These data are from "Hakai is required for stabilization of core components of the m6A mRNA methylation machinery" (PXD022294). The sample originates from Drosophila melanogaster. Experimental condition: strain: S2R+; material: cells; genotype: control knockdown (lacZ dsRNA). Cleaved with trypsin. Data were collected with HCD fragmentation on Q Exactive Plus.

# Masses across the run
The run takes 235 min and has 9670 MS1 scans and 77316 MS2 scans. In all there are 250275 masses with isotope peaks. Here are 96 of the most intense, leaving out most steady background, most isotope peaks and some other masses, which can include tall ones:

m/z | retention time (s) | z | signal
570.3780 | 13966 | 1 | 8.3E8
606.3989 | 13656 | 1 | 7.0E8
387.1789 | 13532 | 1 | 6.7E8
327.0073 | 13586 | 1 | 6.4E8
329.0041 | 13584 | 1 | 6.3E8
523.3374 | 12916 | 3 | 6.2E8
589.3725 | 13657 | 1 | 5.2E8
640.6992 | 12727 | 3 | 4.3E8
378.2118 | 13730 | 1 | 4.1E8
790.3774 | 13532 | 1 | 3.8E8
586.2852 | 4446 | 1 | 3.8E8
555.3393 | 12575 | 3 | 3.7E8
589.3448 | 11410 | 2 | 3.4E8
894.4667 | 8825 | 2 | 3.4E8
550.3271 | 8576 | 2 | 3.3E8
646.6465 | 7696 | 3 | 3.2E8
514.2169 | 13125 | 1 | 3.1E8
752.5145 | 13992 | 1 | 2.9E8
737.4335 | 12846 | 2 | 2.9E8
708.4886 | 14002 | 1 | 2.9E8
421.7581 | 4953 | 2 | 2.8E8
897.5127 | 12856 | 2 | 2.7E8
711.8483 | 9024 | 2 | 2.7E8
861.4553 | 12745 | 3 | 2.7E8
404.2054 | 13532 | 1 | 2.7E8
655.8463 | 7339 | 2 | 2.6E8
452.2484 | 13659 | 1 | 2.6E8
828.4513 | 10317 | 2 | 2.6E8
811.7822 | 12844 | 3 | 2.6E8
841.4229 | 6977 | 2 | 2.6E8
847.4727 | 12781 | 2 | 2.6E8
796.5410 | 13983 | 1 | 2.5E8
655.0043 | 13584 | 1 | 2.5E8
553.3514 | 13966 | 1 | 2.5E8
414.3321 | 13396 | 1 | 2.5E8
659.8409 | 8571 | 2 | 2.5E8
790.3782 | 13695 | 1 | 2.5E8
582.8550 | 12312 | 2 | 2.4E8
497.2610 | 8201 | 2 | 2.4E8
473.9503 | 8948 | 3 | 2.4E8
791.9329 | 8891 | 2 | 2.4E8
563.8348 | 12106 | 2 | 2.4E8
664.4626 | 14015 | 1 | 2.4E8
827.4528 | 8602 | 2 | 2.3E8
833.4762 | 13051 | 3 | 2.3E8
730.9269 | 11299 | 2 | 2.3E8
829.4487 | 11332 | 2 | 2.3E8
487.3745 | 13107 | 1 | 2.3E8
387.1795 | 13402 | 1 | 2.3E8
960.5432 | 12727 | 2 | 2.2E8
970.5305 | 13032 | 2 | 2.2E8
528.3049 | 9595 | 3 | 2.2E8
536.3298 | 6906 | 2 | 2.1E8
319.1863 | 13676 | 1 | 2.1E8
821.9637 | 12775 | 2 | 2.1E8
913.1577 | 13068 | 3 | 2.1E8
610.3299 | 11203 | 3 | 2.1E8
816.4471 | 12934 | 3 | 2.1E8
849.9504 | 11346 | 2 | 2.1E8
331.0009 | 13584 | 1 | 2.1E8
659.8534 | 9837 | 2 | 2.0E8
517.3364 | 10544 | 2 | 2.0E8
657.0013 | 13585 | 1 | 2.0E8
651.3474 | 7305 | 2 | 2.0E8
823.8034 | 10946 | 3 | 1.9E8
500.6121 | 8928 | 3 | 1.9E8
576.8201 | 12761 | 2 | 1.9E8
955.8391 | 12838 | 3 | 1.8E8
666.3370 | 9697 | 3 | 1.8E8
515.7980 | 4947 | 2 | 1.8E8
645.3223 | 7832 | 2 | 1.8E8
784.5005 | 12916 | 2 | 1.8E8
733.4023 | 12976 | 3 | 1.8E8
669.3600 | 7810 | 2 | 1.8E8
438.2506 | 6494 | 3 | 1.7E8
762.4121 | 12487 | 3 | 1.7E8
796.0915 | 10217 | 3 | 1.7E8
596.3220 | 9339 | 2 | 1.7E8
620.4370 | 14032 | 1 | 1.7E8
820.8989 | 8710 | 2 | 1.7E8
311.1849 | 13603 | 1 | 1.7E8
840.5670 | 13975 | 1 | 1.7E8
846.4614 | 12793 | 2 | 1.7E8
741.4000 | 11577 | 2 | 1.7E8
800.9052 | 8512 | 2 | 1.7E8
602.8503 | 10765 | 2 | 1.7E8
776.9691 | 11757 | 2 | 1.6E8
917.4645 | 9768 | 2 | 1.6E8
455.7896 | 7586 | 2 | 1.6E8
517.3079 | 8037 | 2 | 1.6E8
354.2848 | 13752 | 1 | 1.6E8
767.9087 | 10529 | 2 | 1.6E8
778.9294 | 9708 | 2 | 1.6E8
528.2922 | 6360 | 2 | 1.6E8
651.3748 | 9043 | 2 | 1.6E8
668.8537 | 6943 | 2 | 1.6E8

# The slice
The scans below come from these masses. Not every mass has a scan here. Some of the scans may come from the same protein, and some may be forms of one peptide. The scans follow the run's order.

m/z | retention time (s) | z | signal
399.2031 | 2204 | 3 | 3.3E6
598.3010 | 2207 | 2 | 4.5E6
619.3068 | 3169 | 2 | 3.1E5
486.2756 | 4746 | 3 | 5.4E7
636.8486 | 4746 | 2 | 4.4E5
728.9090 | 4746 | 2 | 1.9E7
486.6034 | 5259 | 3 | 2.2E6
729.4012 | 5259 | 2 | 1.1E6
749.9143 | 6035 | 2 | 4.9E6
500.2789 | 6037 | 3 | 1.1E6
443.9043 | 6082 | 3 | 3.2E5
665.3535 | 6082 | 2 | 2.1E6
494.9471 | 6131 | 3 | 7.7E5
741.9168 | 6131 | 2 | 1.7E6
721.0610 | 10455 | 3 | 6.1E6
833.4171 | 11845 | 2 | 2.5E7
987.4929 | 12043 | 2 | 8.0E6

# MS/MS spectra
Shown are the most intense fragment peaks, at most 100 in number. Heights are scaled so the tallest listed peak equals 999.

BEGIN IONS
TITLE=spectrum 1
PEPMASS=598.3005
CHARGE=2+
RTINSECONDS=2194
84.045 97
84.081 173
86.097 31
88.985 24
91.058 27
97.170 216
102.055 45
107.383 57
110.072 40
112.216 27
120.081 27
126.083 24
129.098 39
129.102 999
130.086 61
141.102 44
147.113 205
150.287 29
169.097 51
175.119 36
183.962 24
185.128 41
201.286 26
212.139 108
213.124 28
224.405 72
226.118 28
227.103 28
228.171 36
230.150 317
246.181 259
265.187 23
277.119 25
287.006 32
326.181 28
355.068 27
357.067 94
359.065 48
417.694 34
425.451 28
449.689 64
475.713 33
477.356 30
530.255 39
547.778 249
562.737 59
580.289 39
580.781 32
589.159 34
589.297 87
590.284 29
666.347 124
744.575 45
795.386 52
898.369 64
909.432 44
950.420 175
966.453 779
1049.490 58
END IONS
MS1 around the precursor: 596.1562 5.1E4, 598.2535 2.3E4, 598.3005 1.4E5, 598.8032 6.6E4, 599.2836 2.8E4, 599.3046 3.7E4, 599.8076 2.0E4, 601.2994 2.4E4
Peak annotations:
- 147.113: y1
- 246.181: y2
- 666.347: y6
- 795.386: y7
- 909.432: y8
- 966.453: y9
- 547.778: y10(2+)
- 230.150: b2
- 530.255: b5
- 950.420: b9
- 475.713: b9(2+)
- 1049.490: b10
- 129.102: y1-H2O
- 130.086: y1-NH3
- 228.171: y2-H2O
- 212.139: b2-H2O
- 213.124: b2-NH3
- 589.297: prec-H2O(2+)
- 277.119: internal FE
- 84.045: E-H2O immonium
- 84.081: K-NH3 immonium
- 102.055: E immonium
- 120.081: F immonium
Sequences that fit:
1. TKGNESGFEVK	0.99
Source protein: GH01576p (msk, Q86NK4)

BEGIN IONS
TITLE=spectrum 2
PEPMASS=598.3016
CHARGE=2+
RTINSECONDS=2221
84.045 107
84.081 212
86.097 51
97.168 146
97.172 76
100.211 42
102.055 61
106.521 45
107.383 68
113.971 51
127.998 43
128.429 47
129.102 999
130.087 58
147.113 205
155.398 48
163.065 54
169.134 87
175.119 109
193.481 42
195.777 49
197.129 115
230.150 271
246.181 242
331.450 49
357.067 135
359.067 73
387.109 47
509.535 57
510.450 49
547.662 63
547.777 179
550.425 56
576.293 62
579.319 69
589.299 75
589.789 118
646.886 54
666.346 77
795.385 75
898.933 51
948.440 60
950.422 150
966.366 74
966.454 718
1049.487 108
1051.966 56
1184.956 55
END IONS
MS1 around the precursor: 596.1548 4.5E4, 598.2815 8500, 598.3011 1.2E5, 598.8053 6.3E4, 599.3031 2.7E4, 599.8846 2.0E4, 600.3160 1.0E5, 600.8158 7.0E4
Same precursor as scan 1 and at about the same time. The peaks in common include scan 1's b9, b10, y1, y2, y6, y7, y9 and y10(2+).
Peak annotations:
- 147.113: y1
- 246.181: y2
- 579.319: y5
- 666.346: y6
- 795.385: y7
- 966.454: y9
- 547.777: y10(2+)
- 230.150: b2
- 950.422: b9
- 1049.487: b10
- 129.102: y1-H2O
- 130.087: y1-NH3
- 948.440: y9-H2O
- 589.299: prec-H2O(2+)
- 589.789: prec-NH3(2+)
- 84.045: E-H2O immonium
- 84.081: K-NH3 immonium
- 102.055: E immonium
Sequences that fit:
1. TKGNESGFEVK	0.99
Source protein: GH01576p (msk, Q86NK4)

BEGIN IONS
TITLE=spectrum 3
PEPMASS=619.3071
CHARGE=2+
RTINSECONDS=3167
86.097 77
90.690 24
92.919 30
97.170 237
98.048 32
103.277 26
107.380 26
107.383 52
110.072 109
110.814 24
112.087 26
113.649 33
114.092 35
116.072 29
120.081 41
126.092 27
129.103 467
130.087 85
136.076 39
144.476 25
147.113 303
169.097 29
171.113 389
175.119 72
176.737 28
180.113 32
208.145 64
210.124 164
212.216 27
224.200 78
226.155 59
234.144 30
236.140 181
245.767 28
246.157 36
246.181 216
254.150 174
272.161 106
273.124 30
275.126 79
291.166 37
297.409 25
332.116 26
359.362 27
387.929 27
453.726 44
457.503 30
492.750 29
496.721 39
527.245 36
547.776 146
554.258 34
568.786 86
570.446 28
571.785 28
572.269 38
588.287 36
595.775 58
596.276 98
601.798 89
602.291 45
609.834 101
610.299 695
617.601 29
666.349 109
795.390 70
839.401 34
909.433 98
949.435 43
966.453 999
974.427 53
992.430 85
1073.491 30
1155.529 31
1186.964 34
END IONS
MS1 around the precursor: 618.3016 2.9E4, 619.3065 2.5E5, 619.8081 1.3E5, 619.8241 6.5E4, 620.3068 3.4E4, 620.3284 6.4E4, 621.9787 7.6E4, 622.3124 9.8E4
Relative to scan 2, this peptide measures about 42.01 Da heavier. Shared peaks include that scan's y1, y2, y6, y7, y9 and y10(2+). Moved by the same mass: scan 2's b2 to 272.161, b9 to 992.430.
Peak annotations:
- 147.113: y1
- 246.181: y2
- 666.349: y6
- 795.390: y7
- 909.433: y8
- 966.453: y9
- 547.776: y10(2+)
- 272.161: b2
- 572.269: b5
- 992.430: b9
- 496.721: b9(2+)
- 129.103: y1-H2O
- 130.087: y1-NH3
- 949.435: y9-NH3
- 254.150: b2-H2O
- 554.258: b5-H2O
- 974.427: b9-H2O
- 1073.491: b10-H2O
- 116.072: a1
- 610.299: prec-H2O(2+)
- 120.081: F immonium
Sequences that fit:
1. [Acetyl]-TKGNESGFEVK	0.90
Source protein: GH01576p (msk, Q86NK4)

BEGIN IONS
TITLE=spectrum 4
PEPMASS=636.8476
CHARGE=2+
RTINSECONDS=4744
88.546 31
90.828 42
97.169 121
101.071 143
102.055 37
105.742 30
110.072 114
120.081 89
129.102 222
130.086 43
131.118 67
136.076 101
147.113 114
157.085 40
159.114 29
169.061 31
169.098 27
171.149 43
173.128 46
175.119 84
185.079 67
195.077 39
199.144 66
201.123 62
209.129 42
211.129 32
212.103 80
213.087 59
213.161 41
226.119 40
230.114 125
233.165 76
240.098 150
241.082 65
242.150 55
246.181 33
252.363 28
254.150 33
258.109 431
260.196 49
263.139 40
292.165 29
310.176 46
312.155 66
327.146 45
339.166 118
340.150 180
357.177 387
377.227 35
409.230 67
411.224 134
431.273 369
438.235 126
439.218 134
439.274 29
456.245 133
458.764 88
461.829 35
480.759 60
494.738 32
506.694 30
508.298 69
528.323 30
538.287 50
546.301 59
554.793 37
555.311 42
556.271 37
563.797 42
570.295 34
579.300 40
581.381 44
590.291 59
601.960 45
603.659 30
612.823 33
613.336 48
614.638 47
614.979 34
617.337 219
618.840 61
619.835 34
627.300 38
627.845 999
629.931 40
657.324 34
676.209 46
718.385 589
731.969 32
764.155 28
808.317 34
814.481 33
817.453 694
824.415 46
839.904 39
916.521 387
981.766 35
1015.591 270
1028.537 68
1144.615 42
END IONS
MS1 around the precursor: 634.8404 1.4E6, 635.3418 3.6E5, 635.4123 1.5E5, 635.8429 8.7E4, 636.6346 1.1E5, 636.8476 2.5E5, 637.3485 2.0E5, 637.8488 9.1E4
Peak annotations:
- 147.113: y1
- 431.273: y3
- 546.301: y4
- 617.337: y5
- 718.385: y6
- 817.453: y7
- 409.230: y7(2+)
- 916.521: y8
- 458.764: y8(2+)
- 1015.591: y9
- 508.298: y9(2+)
- 258.109: b2
- 357.177: b3
- 456.245: b4
- 555.311: b5
- 563.797: b10(2+)
- 129.102: y1-H2O
- 130.086: y1-NH3
- 240.098: b2-H2O
- 241.082: b2-NH3
- 339.166: b3-H2O
- 340.150: b3-NH3
- 438.235: b4-H2O
- 439.218: b4-NH3
- 538.287: b5-NH3
- 824.415: b8-H2O
- 554.793: b10-H2O(2+)
- 101.071: a1
- 230.114: a2
- 627.845: prec-H2O(2+)
- 171.149: internal VV-CO
- 173.128: internal VT-CO
- 199.144: internal VV
- 201.123: internal VT
- 102.055: E immonium
Sequences that fit:
1. QEVVVTADQRK	0.99
Source protein: GH01576p (msk, Q86NK4)

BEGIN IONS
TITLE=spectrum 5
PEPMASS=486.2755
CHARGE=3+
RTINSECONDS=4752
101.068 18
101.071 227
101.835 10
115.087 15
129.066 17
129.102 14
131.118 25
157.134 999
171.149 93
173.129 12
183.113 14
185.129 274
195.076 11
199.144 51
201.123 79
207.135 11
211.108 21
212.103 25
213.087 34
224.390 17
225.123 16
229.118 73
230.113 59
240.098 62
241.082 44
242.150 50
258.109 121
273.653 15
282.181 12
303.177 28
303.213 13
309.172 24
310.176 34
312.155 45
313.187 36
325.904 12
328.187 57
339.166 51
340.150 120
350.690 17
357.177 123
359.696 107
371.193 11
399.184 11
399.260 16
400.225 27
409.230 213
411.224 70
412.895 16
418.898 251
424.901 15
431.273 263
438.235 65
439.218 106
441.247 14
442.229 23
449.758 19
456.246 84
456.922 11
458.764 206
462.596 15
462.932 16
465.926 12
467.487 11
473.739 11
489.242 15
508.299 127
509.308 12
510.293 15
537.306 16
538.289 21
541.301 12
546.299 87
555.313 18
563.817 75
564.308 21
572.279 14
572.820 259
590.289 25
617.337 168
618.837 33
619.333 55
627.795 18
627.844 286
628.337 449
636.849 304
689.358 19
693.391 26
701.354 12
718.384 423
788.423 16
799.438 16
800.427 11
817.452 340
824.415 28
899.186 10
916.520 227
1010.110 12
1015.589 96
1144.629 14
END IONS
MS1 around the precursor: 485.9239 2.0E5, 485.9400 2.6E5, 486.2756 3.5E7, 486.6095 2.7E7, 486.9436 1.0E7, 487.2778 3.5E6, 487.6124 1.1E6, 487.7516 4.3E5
Against scan 4, this peptide measures about 184.12 Da heavier. The two peak together, so the shorter may have broken off the longer in the ion source. Shared peaks include that scan's y5, y6, y7, y7(2+), y8, y8(2+), y9 and y9(2+). Shifted by that mass: that scan's b2 to 442.229 (b4 here), b3 to 541.301 (b5 here).
Peak annotations:
- 303.213: y2
- 431.273: y3
- 546.299: y4
- 273.653: y4(2+)
- 617.337: y5
- 309.172: y5(2+)
- 718.384: y6
- 359.696: y6(2+)
- 817.452: y7
- 409.230: y7(2+)
- 916.520: y8
- 458.764: y8(2+)
- 1015.589: y9
- 508.299: y9(2+)
- 1144.629: y10
- 572.820: y10(2+)
- 636.849: y11(2+)
- 424.901: y11(3+)
- 693.391: y12(2+)
- 462.596: y12(3+)
- 185.129: b2
- 313.187: b3
- 442.229: b4
- 541.301: b5
- 129.102: y1-H2O
- 701.354: y6-NH3
- 350.690: y6-H2O(2+)
- 799.438: y7-H2O
- 800.427: y7-NH3
- 400.225: y7-H2O(2+)
- 449.758: y8-H2O(2+)
- 563.817: y10-H2O(2+)
- 564.308: y10-NH3(2+)
- 627.844: y11-H2O(2+)
- 628.337: y11-NH3(2+)
- 157.134: a2
- 171.149: internal VV-CO
- 173.129: internal VT-CO
- 183.113: internal VT-H2O
- 199.144: internal VV
- 201.123: internal VT
- 211.108: internal EV-H2O
- 229.118: internal EV
- 230.113: internal QE-CO
- 240.098: internal QE-H2O
- 242.150: internal LQ
- 258.109: internal QE
- 310.176: internal EVV-H2O
- 328.187: internal EVV
- 339.166: internal QEV-H2O
- 357.177: internal QEV
- 371.193: internal LQE
- 399.260: internal VVVT
- 456.246: internal QEVV
- 101.071: Q immonium
- 462.932: y12(3+) iso1
Sequences that fit:
1. ALQEVVVTADQRK	0.99
Source protein: GH01576p (msk, Q86NK4)

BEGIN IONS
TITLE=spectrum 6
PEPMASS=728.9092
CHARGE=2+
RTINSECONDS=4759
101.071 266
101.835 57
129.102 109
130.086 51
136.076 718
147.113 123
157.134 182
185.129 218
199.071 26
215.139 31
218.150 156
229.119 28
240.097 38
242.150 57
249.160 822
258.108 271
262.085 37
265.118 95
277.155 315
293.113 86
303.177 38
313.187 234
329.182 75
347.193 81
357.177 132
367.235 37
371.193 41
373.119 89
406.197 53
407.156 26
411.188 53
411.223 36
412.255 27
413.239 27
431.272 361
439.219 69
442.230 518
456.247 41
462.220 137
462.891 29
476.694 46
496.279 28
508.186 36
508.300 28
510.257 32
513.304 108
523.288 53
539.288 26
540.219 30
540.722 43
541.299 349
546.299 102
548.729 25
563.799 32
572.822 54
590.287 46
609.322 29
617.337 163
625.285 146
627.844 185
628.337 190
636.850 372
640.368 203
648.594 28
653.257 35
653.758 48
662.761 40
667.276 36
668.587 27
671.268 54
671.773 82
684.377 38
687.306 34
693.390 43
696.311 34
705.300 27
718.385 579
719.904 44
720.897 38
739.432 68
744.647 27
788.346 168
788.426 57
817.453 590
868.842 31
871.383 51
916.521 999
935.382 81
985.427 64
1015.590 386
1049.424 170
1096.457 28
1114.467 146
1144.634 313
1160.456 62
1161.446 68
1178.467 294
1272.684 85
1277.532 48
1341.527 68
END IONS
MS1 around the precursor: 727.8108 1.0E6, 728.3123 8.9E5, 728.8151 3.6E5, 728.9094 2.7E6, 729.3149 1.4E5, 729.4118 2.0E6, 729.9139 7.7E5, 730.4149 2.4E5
Same neutral mass as scan 5, at another charge and at about the same time. Shared peaks include scan 5's y7, y8, y9, y9(2+), y10, y10(2+), y11(2+) and y12(2+).
Peak annotations:
- 147.113: y1
- 431.272: y3
- 546.299: y4
- 617.337: y5
- 718.385: y6
- 817.453: y7
- 916.521: y8
- 1015.590: y9
- 508.300: y9(2+)
- 1144.634: y10
- 572.822: y10(2+)
- 1272.684: y11
- 636.850: y11(2+)
- 693.390: y12(2+)
- 185.129: b2
- 313.187: b3
- 442.230: b4
- 541.299: b5
- 640.368: b6
- 739.432: b7
- 129.102: y1-H2O
- 130.086: y1-NH3
- 627.844: y11-H2O(2+)
- 628.337: y11-NH3(2+)
- 523.288: b5-H2O
- 157.134: a2
- 513.304: a5
- 719.904: prec-H2O(2+)
- 229.119: internal EV
- 240.097: internal QE-H2O
- 242.150: internal LQ
- 258.108: internal QE
- 357.177: internal QEV
- 371.193: internal LQE
- 456.247: internal QEVV
- 101.071: Q immonium
Sequences that fit:
1. ALQEVVVTADQRK	0.99
Source protein: GH01576p (msk, Q86NK4)
Likely interfering peptide: IYENM[Oxidation]YYDEAK/2 at m/z 727.81, with y2 218.150, b2 277.155, y3 347.193, b3 406.197, y4 462.220, y5 625.285, b5 667.276, y6 788.346, y7 935.382, y8 1049.424, y9 1178.467, y10 1341.527

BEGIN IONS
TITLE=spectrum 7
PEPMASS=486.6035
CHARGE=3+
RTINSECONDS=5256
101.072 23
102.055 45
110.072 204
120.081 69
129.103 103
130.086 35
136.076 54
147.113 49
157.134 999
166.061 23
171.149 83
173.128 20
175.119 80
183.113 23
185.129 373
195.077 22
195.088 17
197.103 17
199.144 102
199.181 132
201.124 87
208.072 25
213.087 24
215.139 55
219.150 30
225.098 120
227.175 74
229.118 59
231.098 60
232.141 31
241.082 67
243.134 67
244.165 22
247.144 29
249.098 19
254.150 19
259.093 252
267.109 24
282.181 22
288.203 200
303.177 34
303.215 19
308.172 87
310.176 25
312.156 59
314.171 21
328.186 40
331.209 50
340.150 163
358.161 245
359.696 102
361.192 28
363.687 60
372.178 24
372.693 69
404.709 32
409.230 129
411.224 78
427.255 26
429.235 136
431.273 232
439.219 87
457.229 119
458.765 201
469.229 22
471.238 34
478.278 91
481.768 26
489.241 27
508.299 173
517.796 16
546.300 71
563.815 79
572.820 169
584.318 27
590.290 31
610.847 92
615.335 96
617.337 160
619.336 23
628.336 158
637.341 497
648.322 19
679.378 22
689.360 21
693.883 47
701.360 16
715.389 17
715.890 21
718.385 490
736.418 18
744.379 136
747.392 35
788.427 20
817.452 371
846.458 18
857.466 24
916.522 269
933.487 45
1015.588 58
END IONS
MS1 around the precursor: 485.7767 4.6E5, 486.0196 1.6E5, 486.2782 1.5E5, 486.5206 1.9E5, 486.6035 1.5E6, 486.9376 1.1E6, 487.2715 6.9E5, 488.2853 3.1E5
Compared with scan 5, this peptide measures about 0.98 Da heavier. Recurring here: scan 5's y6(2+), y7, y7(2+), y8, y8(2+), y9, y9(2+) and y10(2+). Moved by the same mass, divided by the ion's charge: that scan's b3 to 314.171, y11(2+) to 637.341, y12(2+) to 693.883.
Peak annotations:
- 147.113: y1
- 303.215: y2
- 431.273: y3
- 546.300: y4
- 617.337: y5
- 718.385: y6
- 359.696: y6(2+)
- 817.452: y7
- 409.230: y7(2+)
- 916.522: y8
- 458.765: y8(2+)
- 1015.588: y9
- 508.299: y9(2+)
- 572.820: y10(2+)
- 637.341: y11(2+)
- 693.883: y12(2+)
- 185.129: b2
- 314.171: b3
- 129.103: y1-H2O
- 130.086: y1-NH3
- 701.360: y6-NH3
- 563.815: y10-H2O(2+)
- 628.336: y11-H2O(2+)
- 157.134: a2
- 171.149: internal VV-CO
- 173.128: internal VT-CO
- 183.113: internal VT-H2O
- 199.144: internal VV
- 201.124: internal VT
- 215.139: internal LQ[Deamidated]-CO
- 229.118: internal EV
- 231.098: internal Q[Deamidated]E-CO
- 241.082: internal Q[Deamidated]E-H2O
- 243.134: internal LQ[Deamidated]
- 259.093: internal Q[Deamidated]E
- 310.176: internal EVV-H2O
- 328.186: internal EVV
- 340.150: internal Q[Deamidated]EV-H2O
- 358.161: internal Q[Deamidated]EV
- 372.178: internal LQ[Deamidated]E
- 427.255: internal EVVV
- 457.229: internal Q[Deamidated]EVV
- 101.072: Q immonium
- 102.055: E immonium
Sequences that fit:
1. ALQ[Deamidated]EVVVTADQRK	0.99
Source protein: GH01576p (msk, Q86NK4)

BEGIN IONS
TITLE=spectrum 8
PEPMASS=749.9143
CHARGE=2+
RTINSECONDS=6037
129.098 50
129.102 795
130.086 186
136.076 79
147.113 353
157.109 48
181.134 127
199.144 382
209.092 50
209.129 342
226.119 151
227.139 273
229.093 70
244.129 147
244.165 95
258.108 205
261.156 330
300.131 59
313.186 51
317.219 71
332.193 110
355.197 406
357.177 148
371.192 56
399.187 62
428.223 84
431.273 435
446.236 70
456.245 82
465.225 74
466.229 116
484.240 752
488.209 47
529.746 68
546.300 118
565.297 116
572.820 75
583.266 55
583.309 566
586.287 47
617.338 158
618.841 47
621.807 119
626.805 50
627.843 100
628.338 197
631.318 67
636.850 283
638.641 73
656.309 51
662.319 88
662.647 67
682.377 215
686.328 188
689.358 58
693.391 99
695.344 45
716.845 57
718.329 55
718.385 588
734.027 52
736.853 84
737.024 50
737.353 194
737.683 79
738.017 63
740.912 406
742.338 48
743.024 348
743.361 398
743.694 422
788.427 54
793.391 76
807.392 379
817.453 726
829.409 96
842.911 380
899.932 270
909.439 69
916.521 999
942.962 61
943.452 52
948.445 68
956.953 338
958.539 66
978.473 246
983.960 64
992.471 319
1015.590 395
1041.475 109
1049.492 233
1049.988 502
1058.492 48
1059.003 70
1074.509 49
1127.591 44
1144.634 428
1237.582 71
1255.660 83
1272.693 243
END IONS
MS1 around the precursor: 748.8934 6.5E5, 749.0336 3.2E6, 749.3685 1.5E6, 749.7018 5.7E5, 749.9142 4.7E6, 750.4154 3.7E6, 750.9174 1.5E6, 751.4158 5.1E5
Relative to scan 5, the neutral mass is about 42.01 Da heavier. The peaks in common include that scan's y6, y7, y8, y9, y10, y10(2+), y11(2+) and y12(2+). Shifted by that mass: that scan's b2 to 227.139, b3 to 355.197, b4 to 484.240, b5 to 583.309.
Peak annotations:
- 147.113: y1
- 431.273: y3
- 546.300: y4
- 617.338: y5
- 718.385: y6
- 817.453: y7
- 916.521: y8
- 1015.590: y9
- 1144.634: y10
- 572.820: y10(2+)
- 1272.693: y11
- 636.850: y11(2+)
- 693.391: y12(2+)
- 227.139: b2
- 355.197: b3
- 484.240: b4
- 583.309: b5
- 682.377: b6
- 129.102: y1-H2O
- 130.086: y1-NH3
- 1255.660: y11-NH3
- 627.843: y11-H2O(2+)
- 628.338: y11-NH3(2+)
- 209.129: b2-H2O
- 466.229: b4-H2O
- 565.297: b5-H2O
- 199.144: a2
- 456.245: a4
- 740.912: prec-H2O(2+)
- 258.108: internal QE
- 357.177: internal QEV
- 371.192: internal LQE
Sequences that fit:
1. [Acetyl]-ALQEVVVTADQRK	0.90
Source protein: GH01576p (msk, Q86NK4)

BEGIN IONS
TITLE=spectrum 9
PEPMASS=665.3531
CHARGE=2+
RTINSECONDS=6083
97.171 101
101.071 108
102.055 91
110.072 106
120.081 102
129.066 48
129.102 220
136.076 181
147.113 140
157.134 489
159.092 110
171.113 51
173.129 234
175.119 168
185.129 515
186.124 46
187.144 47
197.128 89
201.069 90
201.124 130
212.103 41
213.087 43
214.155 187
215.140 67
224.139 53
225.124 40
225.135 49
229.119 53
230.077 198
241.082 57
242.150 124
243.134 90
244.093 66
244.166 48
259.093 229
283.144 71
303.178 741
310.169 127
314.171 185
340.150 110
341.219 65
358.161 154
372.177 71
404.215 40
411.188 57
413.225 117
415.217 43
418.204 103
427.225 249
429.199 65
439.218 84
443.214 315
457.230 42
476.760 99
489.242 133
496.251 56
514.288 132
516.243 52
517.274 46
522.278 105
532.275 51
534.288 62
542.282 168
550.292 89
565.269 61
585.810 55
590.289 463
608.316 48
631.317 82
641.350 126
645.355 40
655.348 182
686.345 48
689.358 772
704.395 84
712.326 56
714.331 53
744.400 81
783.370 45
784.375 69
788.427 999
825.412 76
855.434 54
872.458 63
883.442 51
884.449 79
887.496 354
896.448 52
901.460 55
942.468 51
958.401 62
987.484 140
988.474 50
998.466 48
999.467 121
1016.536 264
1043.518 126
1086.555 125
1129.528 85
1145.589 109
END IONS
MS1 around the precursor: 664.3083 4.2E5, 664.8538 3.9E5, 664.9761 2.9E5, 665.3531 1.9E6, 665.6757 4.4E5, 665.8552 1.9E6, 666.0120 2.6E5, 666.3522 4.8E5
Compared with scan 7, the neutral mass is about 128.10 Da lighter. The peaks in common include scan 7's b2 and b3. Moved by the same mass: that scan's y2 to 175.119 (y1 here), y3 to 303.178 (y2 here), y4 to 418.204 (y3 here), y5 to 489.242 (y4 here), y6 to 590.289 (y5 here).
Peak annotations:
- 175.119: y1
- 303.178: y2
- 418.204: y3
- 489.242: y4
- 590.289: y5
- 689.358: y6
- 788.427: y7
- 887.496: y8
- 1016.536: y9
- 1145.589: y10
- 185.129: b2
- 314.171: b3
- 443.214: b4
- 542.282: b5
- 641.350: b6
- 157.134: a2
- 415.217: a4
- 514.288: a5
- 173.129: internal VT-CO
- 201.124: internal VT
- 215.140: internal LQ[Deamidated]-CO
- 229.119: internal EV
- 241.082: internal Q[Deamidated]E-H2O
- 243.134: internal LQ[Deamidated]
- 244.093: internal DQ
- 259.093: internal Q[Deamidated]E
- 340.150: internal Q[Deamidated]EV-H2O
- 358.161: internal Q[Deamidated]EV
- 372.177: internal LQ[Deamidated]E
- 457.230: internal Q[Deamidated]EVV
- 101.071: Q immonium
- 102.055: E immonium
Sequences that fit:
1. ALQ[Deamidated]EVVVTADQR	0.99
Source protein: GH01576p (msk, Q86NK4)

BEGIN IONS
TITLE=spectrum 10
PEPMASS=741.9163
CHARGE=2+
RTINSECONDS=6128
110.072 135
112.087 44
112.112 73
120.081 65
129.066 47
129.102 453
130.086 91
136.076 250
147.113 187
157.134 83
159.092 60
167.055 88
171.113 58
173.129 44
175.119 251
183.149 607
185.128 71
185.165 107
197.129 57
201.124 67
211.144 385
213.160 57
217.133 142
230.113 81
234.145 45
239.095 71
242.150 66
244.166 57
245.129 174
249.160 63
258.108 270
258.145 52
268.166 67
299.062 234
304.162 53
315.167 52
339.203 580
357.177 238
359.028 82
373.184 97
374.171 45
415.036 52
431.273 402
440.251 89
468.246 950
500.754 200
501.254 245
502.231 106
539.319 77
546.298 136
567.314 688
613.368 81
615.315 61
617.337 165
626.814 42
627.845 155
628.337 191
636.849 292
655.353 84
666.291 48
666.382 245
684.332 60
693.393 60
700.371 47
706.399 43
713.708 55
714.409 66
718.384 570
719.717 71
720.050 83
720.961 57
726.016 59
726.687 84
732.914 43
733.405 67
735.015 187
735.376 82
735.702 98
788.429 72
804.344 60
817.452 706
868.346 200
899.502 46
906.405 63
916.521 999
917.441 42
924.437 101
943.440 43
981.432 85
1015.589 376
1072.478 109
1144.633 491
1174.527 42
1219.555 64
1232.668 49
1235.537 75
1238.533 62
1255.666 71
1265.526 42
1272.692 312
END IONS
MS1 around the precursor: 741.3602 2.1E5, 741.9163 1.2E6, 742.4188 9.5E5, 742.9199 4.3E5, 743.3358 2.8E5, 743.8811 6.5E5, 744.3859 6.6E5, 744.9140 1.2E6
Against scan 5, this peptide measures about 26.01 Da heavier. Recurring here: that scan's y5, y6, y7, y8, y9, y10, y11(2+) and y12(2+). Shifted by that mass: that scan's b2 to 211.144, b3 to 339.203, b4 to 468.246, b5 to 567.314.
Peak annotations:
- 147.113: y1
- 431.273: y3
- 546.298: y4
- 617.337: y5
- 718.384: y6
- 817.452: y7
- 916.521: y8
- 1015.589: y9
- 1144.633: y10
- 1272.692: y11
- 636.849: y11(2+)
- 693.393: y12(2+)
- 211.144: b2
- 339.203: b3
- 468.246: b4
- 567.314: b5
- 666.382: b6
- 129.102: y1-H2O
- 130.086: y1-NH3
- 700.371: y6-H2O
- 899.502: y8-NH3
- 1255.666: y11-NH3
- 627.845: y11-H2O(2+)
- 628.337: y11-NH3(2+)
- 183.149: a2
- 440.251: a4
- 539.319: a5
- 732.914: prec-H2O(2+)
- 733.405: prec-NH3(2+)
- 173.129: internal VT-CO
- 201.124: internal VT
- 230.113: internal QE-CO
- 242.150: internal LQ
- 258.108: internal QE
- 357.177: internal QEV
- 112.087: R-NH3 immonium
Sequences that fit:
1. [Delta:H(2)C(2)]-ALQEVVVTADQRK	0.90
Source protein: GH01576p (msk, Q86NK4)

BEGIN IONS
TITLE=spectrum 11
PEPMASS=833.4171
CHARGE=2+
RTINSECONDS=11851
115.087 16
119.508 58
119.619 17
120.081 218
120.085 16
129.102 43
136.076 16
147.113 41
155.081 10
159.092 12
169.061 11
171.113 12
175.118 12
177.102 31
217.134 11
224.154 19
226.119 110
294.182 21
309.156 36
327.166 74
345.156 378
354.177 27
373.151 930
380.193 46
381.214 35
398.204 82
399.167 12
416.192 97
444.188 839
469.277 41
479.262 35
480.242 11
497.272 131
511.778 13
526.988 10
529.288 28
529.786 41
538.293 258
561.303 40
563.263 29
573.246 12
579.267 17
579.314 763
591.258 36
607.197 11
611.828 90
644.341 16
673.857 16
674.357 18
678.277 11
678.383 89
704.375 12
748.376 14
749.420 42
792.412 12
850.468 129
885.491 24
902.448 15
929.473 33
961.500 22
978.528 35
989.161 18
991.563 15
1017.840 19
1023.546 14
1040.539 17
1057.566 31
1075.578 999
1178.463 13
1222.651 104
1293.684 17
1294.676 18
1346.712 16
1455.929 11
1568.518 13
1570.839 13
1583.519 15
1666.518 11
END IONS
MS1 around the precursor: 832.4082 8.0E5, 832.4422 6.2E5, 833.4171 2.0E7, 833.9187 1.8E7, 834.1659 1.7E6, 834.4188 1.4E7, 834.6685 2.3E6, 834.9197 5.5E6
Peak annotations:
- 147.113: y1
- 294.182: y2
- 381.214: y3
- 579.314: y5
- 678.383: y6
- 749.420: y7
- 850.468: y8
- 978.528: y9
- 1075.578: y10
- 538.293: y10(2+)
- 1222.651: y11
- 611.828: y11(2+)
- 1293.684: y12
- 169.061: b2
- 373.151: b4
- 444.188: b5
- 591.258: b6
- 129.102: y1-H2O
- 561.303: y5-H2O
- 961.500: y9-NH3
- 1057.566: y10-H2O
- 529.288: y10-H2O(2+)
- 529.786: y10-NH3(2+)
- 573.246: b6-H2O
- 345.156: a4
- 416.192: a5
- 563.263: a6
- 171.113: internal AV
- 226.119: internal PQ
- 309.156: internal PQT-H2O
- 327.166: internal PQT
- 398.204: internal PQTA
- 497.272: internal PQTAV
- 120.081: F immonium
Sequences that fit:
1. [Gln->pyro-Glu]-QGGFAFPQTAVPTSFK	0.99
Source protein: GH01576p (msk, Q86NK4)

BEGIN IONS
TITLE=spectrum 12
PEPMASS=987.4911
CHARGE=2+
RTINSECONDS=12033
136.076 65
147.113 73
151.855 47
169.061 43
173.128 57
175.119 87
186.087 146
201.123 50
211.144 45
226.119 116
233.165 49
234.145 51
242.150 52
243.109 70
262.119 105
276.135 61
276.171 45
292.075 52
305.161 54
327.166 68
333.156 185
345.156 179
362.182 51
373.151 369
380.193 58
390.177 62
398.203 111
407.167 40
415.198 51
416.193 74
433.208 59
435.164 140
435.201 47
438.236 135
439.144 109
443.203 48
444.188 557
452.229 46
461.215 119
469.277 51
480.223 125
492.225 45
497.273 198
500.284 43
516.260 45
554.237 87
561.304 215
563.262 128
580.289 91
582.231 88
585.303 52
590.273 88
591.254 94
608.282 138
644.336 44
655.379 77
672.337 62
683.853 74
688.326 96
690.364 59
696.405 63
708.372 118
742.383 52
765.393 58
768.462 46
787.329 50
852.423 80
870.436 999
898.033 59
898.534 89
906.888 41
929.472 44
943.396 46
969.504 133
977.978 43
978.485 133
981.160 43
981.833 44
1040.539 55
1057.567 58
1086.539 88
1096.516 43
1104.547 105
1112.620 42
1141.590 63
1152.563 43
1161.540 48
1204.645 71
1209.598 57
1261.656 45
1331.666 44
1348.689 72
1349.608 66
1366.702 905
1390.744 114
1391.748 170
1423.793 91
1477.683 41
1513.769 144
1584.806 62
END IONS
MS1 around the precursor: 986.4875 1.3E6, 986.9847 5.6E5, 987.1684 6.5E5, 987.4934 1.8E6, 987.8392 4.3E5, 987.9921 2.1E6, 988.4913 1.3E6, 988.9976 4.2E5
Peak annotations:
- 438.236: y4
- 585.303: y5
- 672.337: y6
- 870.436: y8
- 969.504: y9
- 1040.539: y10
- 1141.590: y11
- 1366.702: y13
- 683.853: y13(2+)
- 1513.769: y14
- 1584.806: y15
- 186.087: b2
- 243.109: b3
- 390.177: b4
- 461.215: b5
- 608.282: b6
- 1104.547: b11
- 852.423: y8-H2O
- 1348.689: y13-H2O
- 169.061: b2-NH3
- 373.151: b4-NH3
- 443.203: b5-H2O
- 444.188: b5-NH3
- 590.273: b6-H2O
- 591.254: b6-NH3
- 1086.539: b11-H2O
- 362.182: a4
- 580.289: a6
- 978.485: prec-H2O(2+)
- 226.119: internal PQ
- 262.119: internal GGF
- 276.135: internal GFA
- 276.171: internal FK
- 327.166: internal PQT
- 333.156: internal GGFA
- 398.203: internal PQTA
- 433.208: internal PTSF
- 497.273: internal PQTAV
- 561.304: internal PTSFK
- 708.372: internal PTSFKF
Sequences that fit:
1. QGGFAFPQTAVPTSFKFGS	0.99
Source protein: GH01576p (msk, Q86NK4)

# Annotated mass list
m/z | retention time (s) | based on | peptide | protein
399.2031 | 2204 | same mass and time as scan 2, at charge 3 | TKGNESGFEVK | msk
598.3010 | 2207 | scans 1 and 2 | TKGNESGFEVK | msk
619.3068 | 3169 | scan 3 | [Acetyl]-TKGNESGFEVK | msk
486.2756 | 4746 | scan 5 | ALQEVVVTADQRK | msk
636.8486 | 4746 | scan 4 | QEVVVTADQRK | msk
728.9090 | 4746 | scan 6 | ALQEVVVTADQRK | msk
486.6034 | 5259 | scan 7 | ALQ[Deamidated]EVVVTADQRK | msk
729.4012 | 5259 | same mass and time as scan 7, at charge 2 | ALQ[Deamidated]EVVVTADQRK | msk
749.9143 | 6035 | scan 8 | [Acetyl]-ALQEVVVTADQRK | msk
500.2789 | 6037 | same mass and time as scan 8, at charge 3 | [Acetyl]-ALQEVVVTADQRK | msk
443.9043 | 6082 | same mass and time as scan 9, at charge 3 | ALQ[Deamidated]EVVVTADQR | msk
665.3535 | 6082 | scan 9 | ALQ[Deamidated]EVVVTADQR | msk
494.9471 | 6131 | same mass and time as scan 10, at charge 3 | [Delta:H(2)C(2)]-ALQEVVVTADQRK | msk
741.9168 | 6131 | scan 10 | [Delta:H(2)C(2)]-ALQEVVVTADQRK | msk
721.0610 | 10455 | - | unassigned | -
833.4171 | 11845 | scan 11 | [Gln->pyro-Glu]-QGGFAFPQTAVPTSFK | msk
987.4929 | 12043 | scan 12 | QGGFAFPQTAVPTSFKFGS | msk

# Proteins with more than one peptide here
- Scans 1, 2, 3, 4, 5, 6, 7, 8, 9, 10, 11 and 12: 6 peptides of GH01576p (msk, Q86NK4). These scans cover residues 921-931, 1008-1020 and 1031-1049 of its 1049 residues.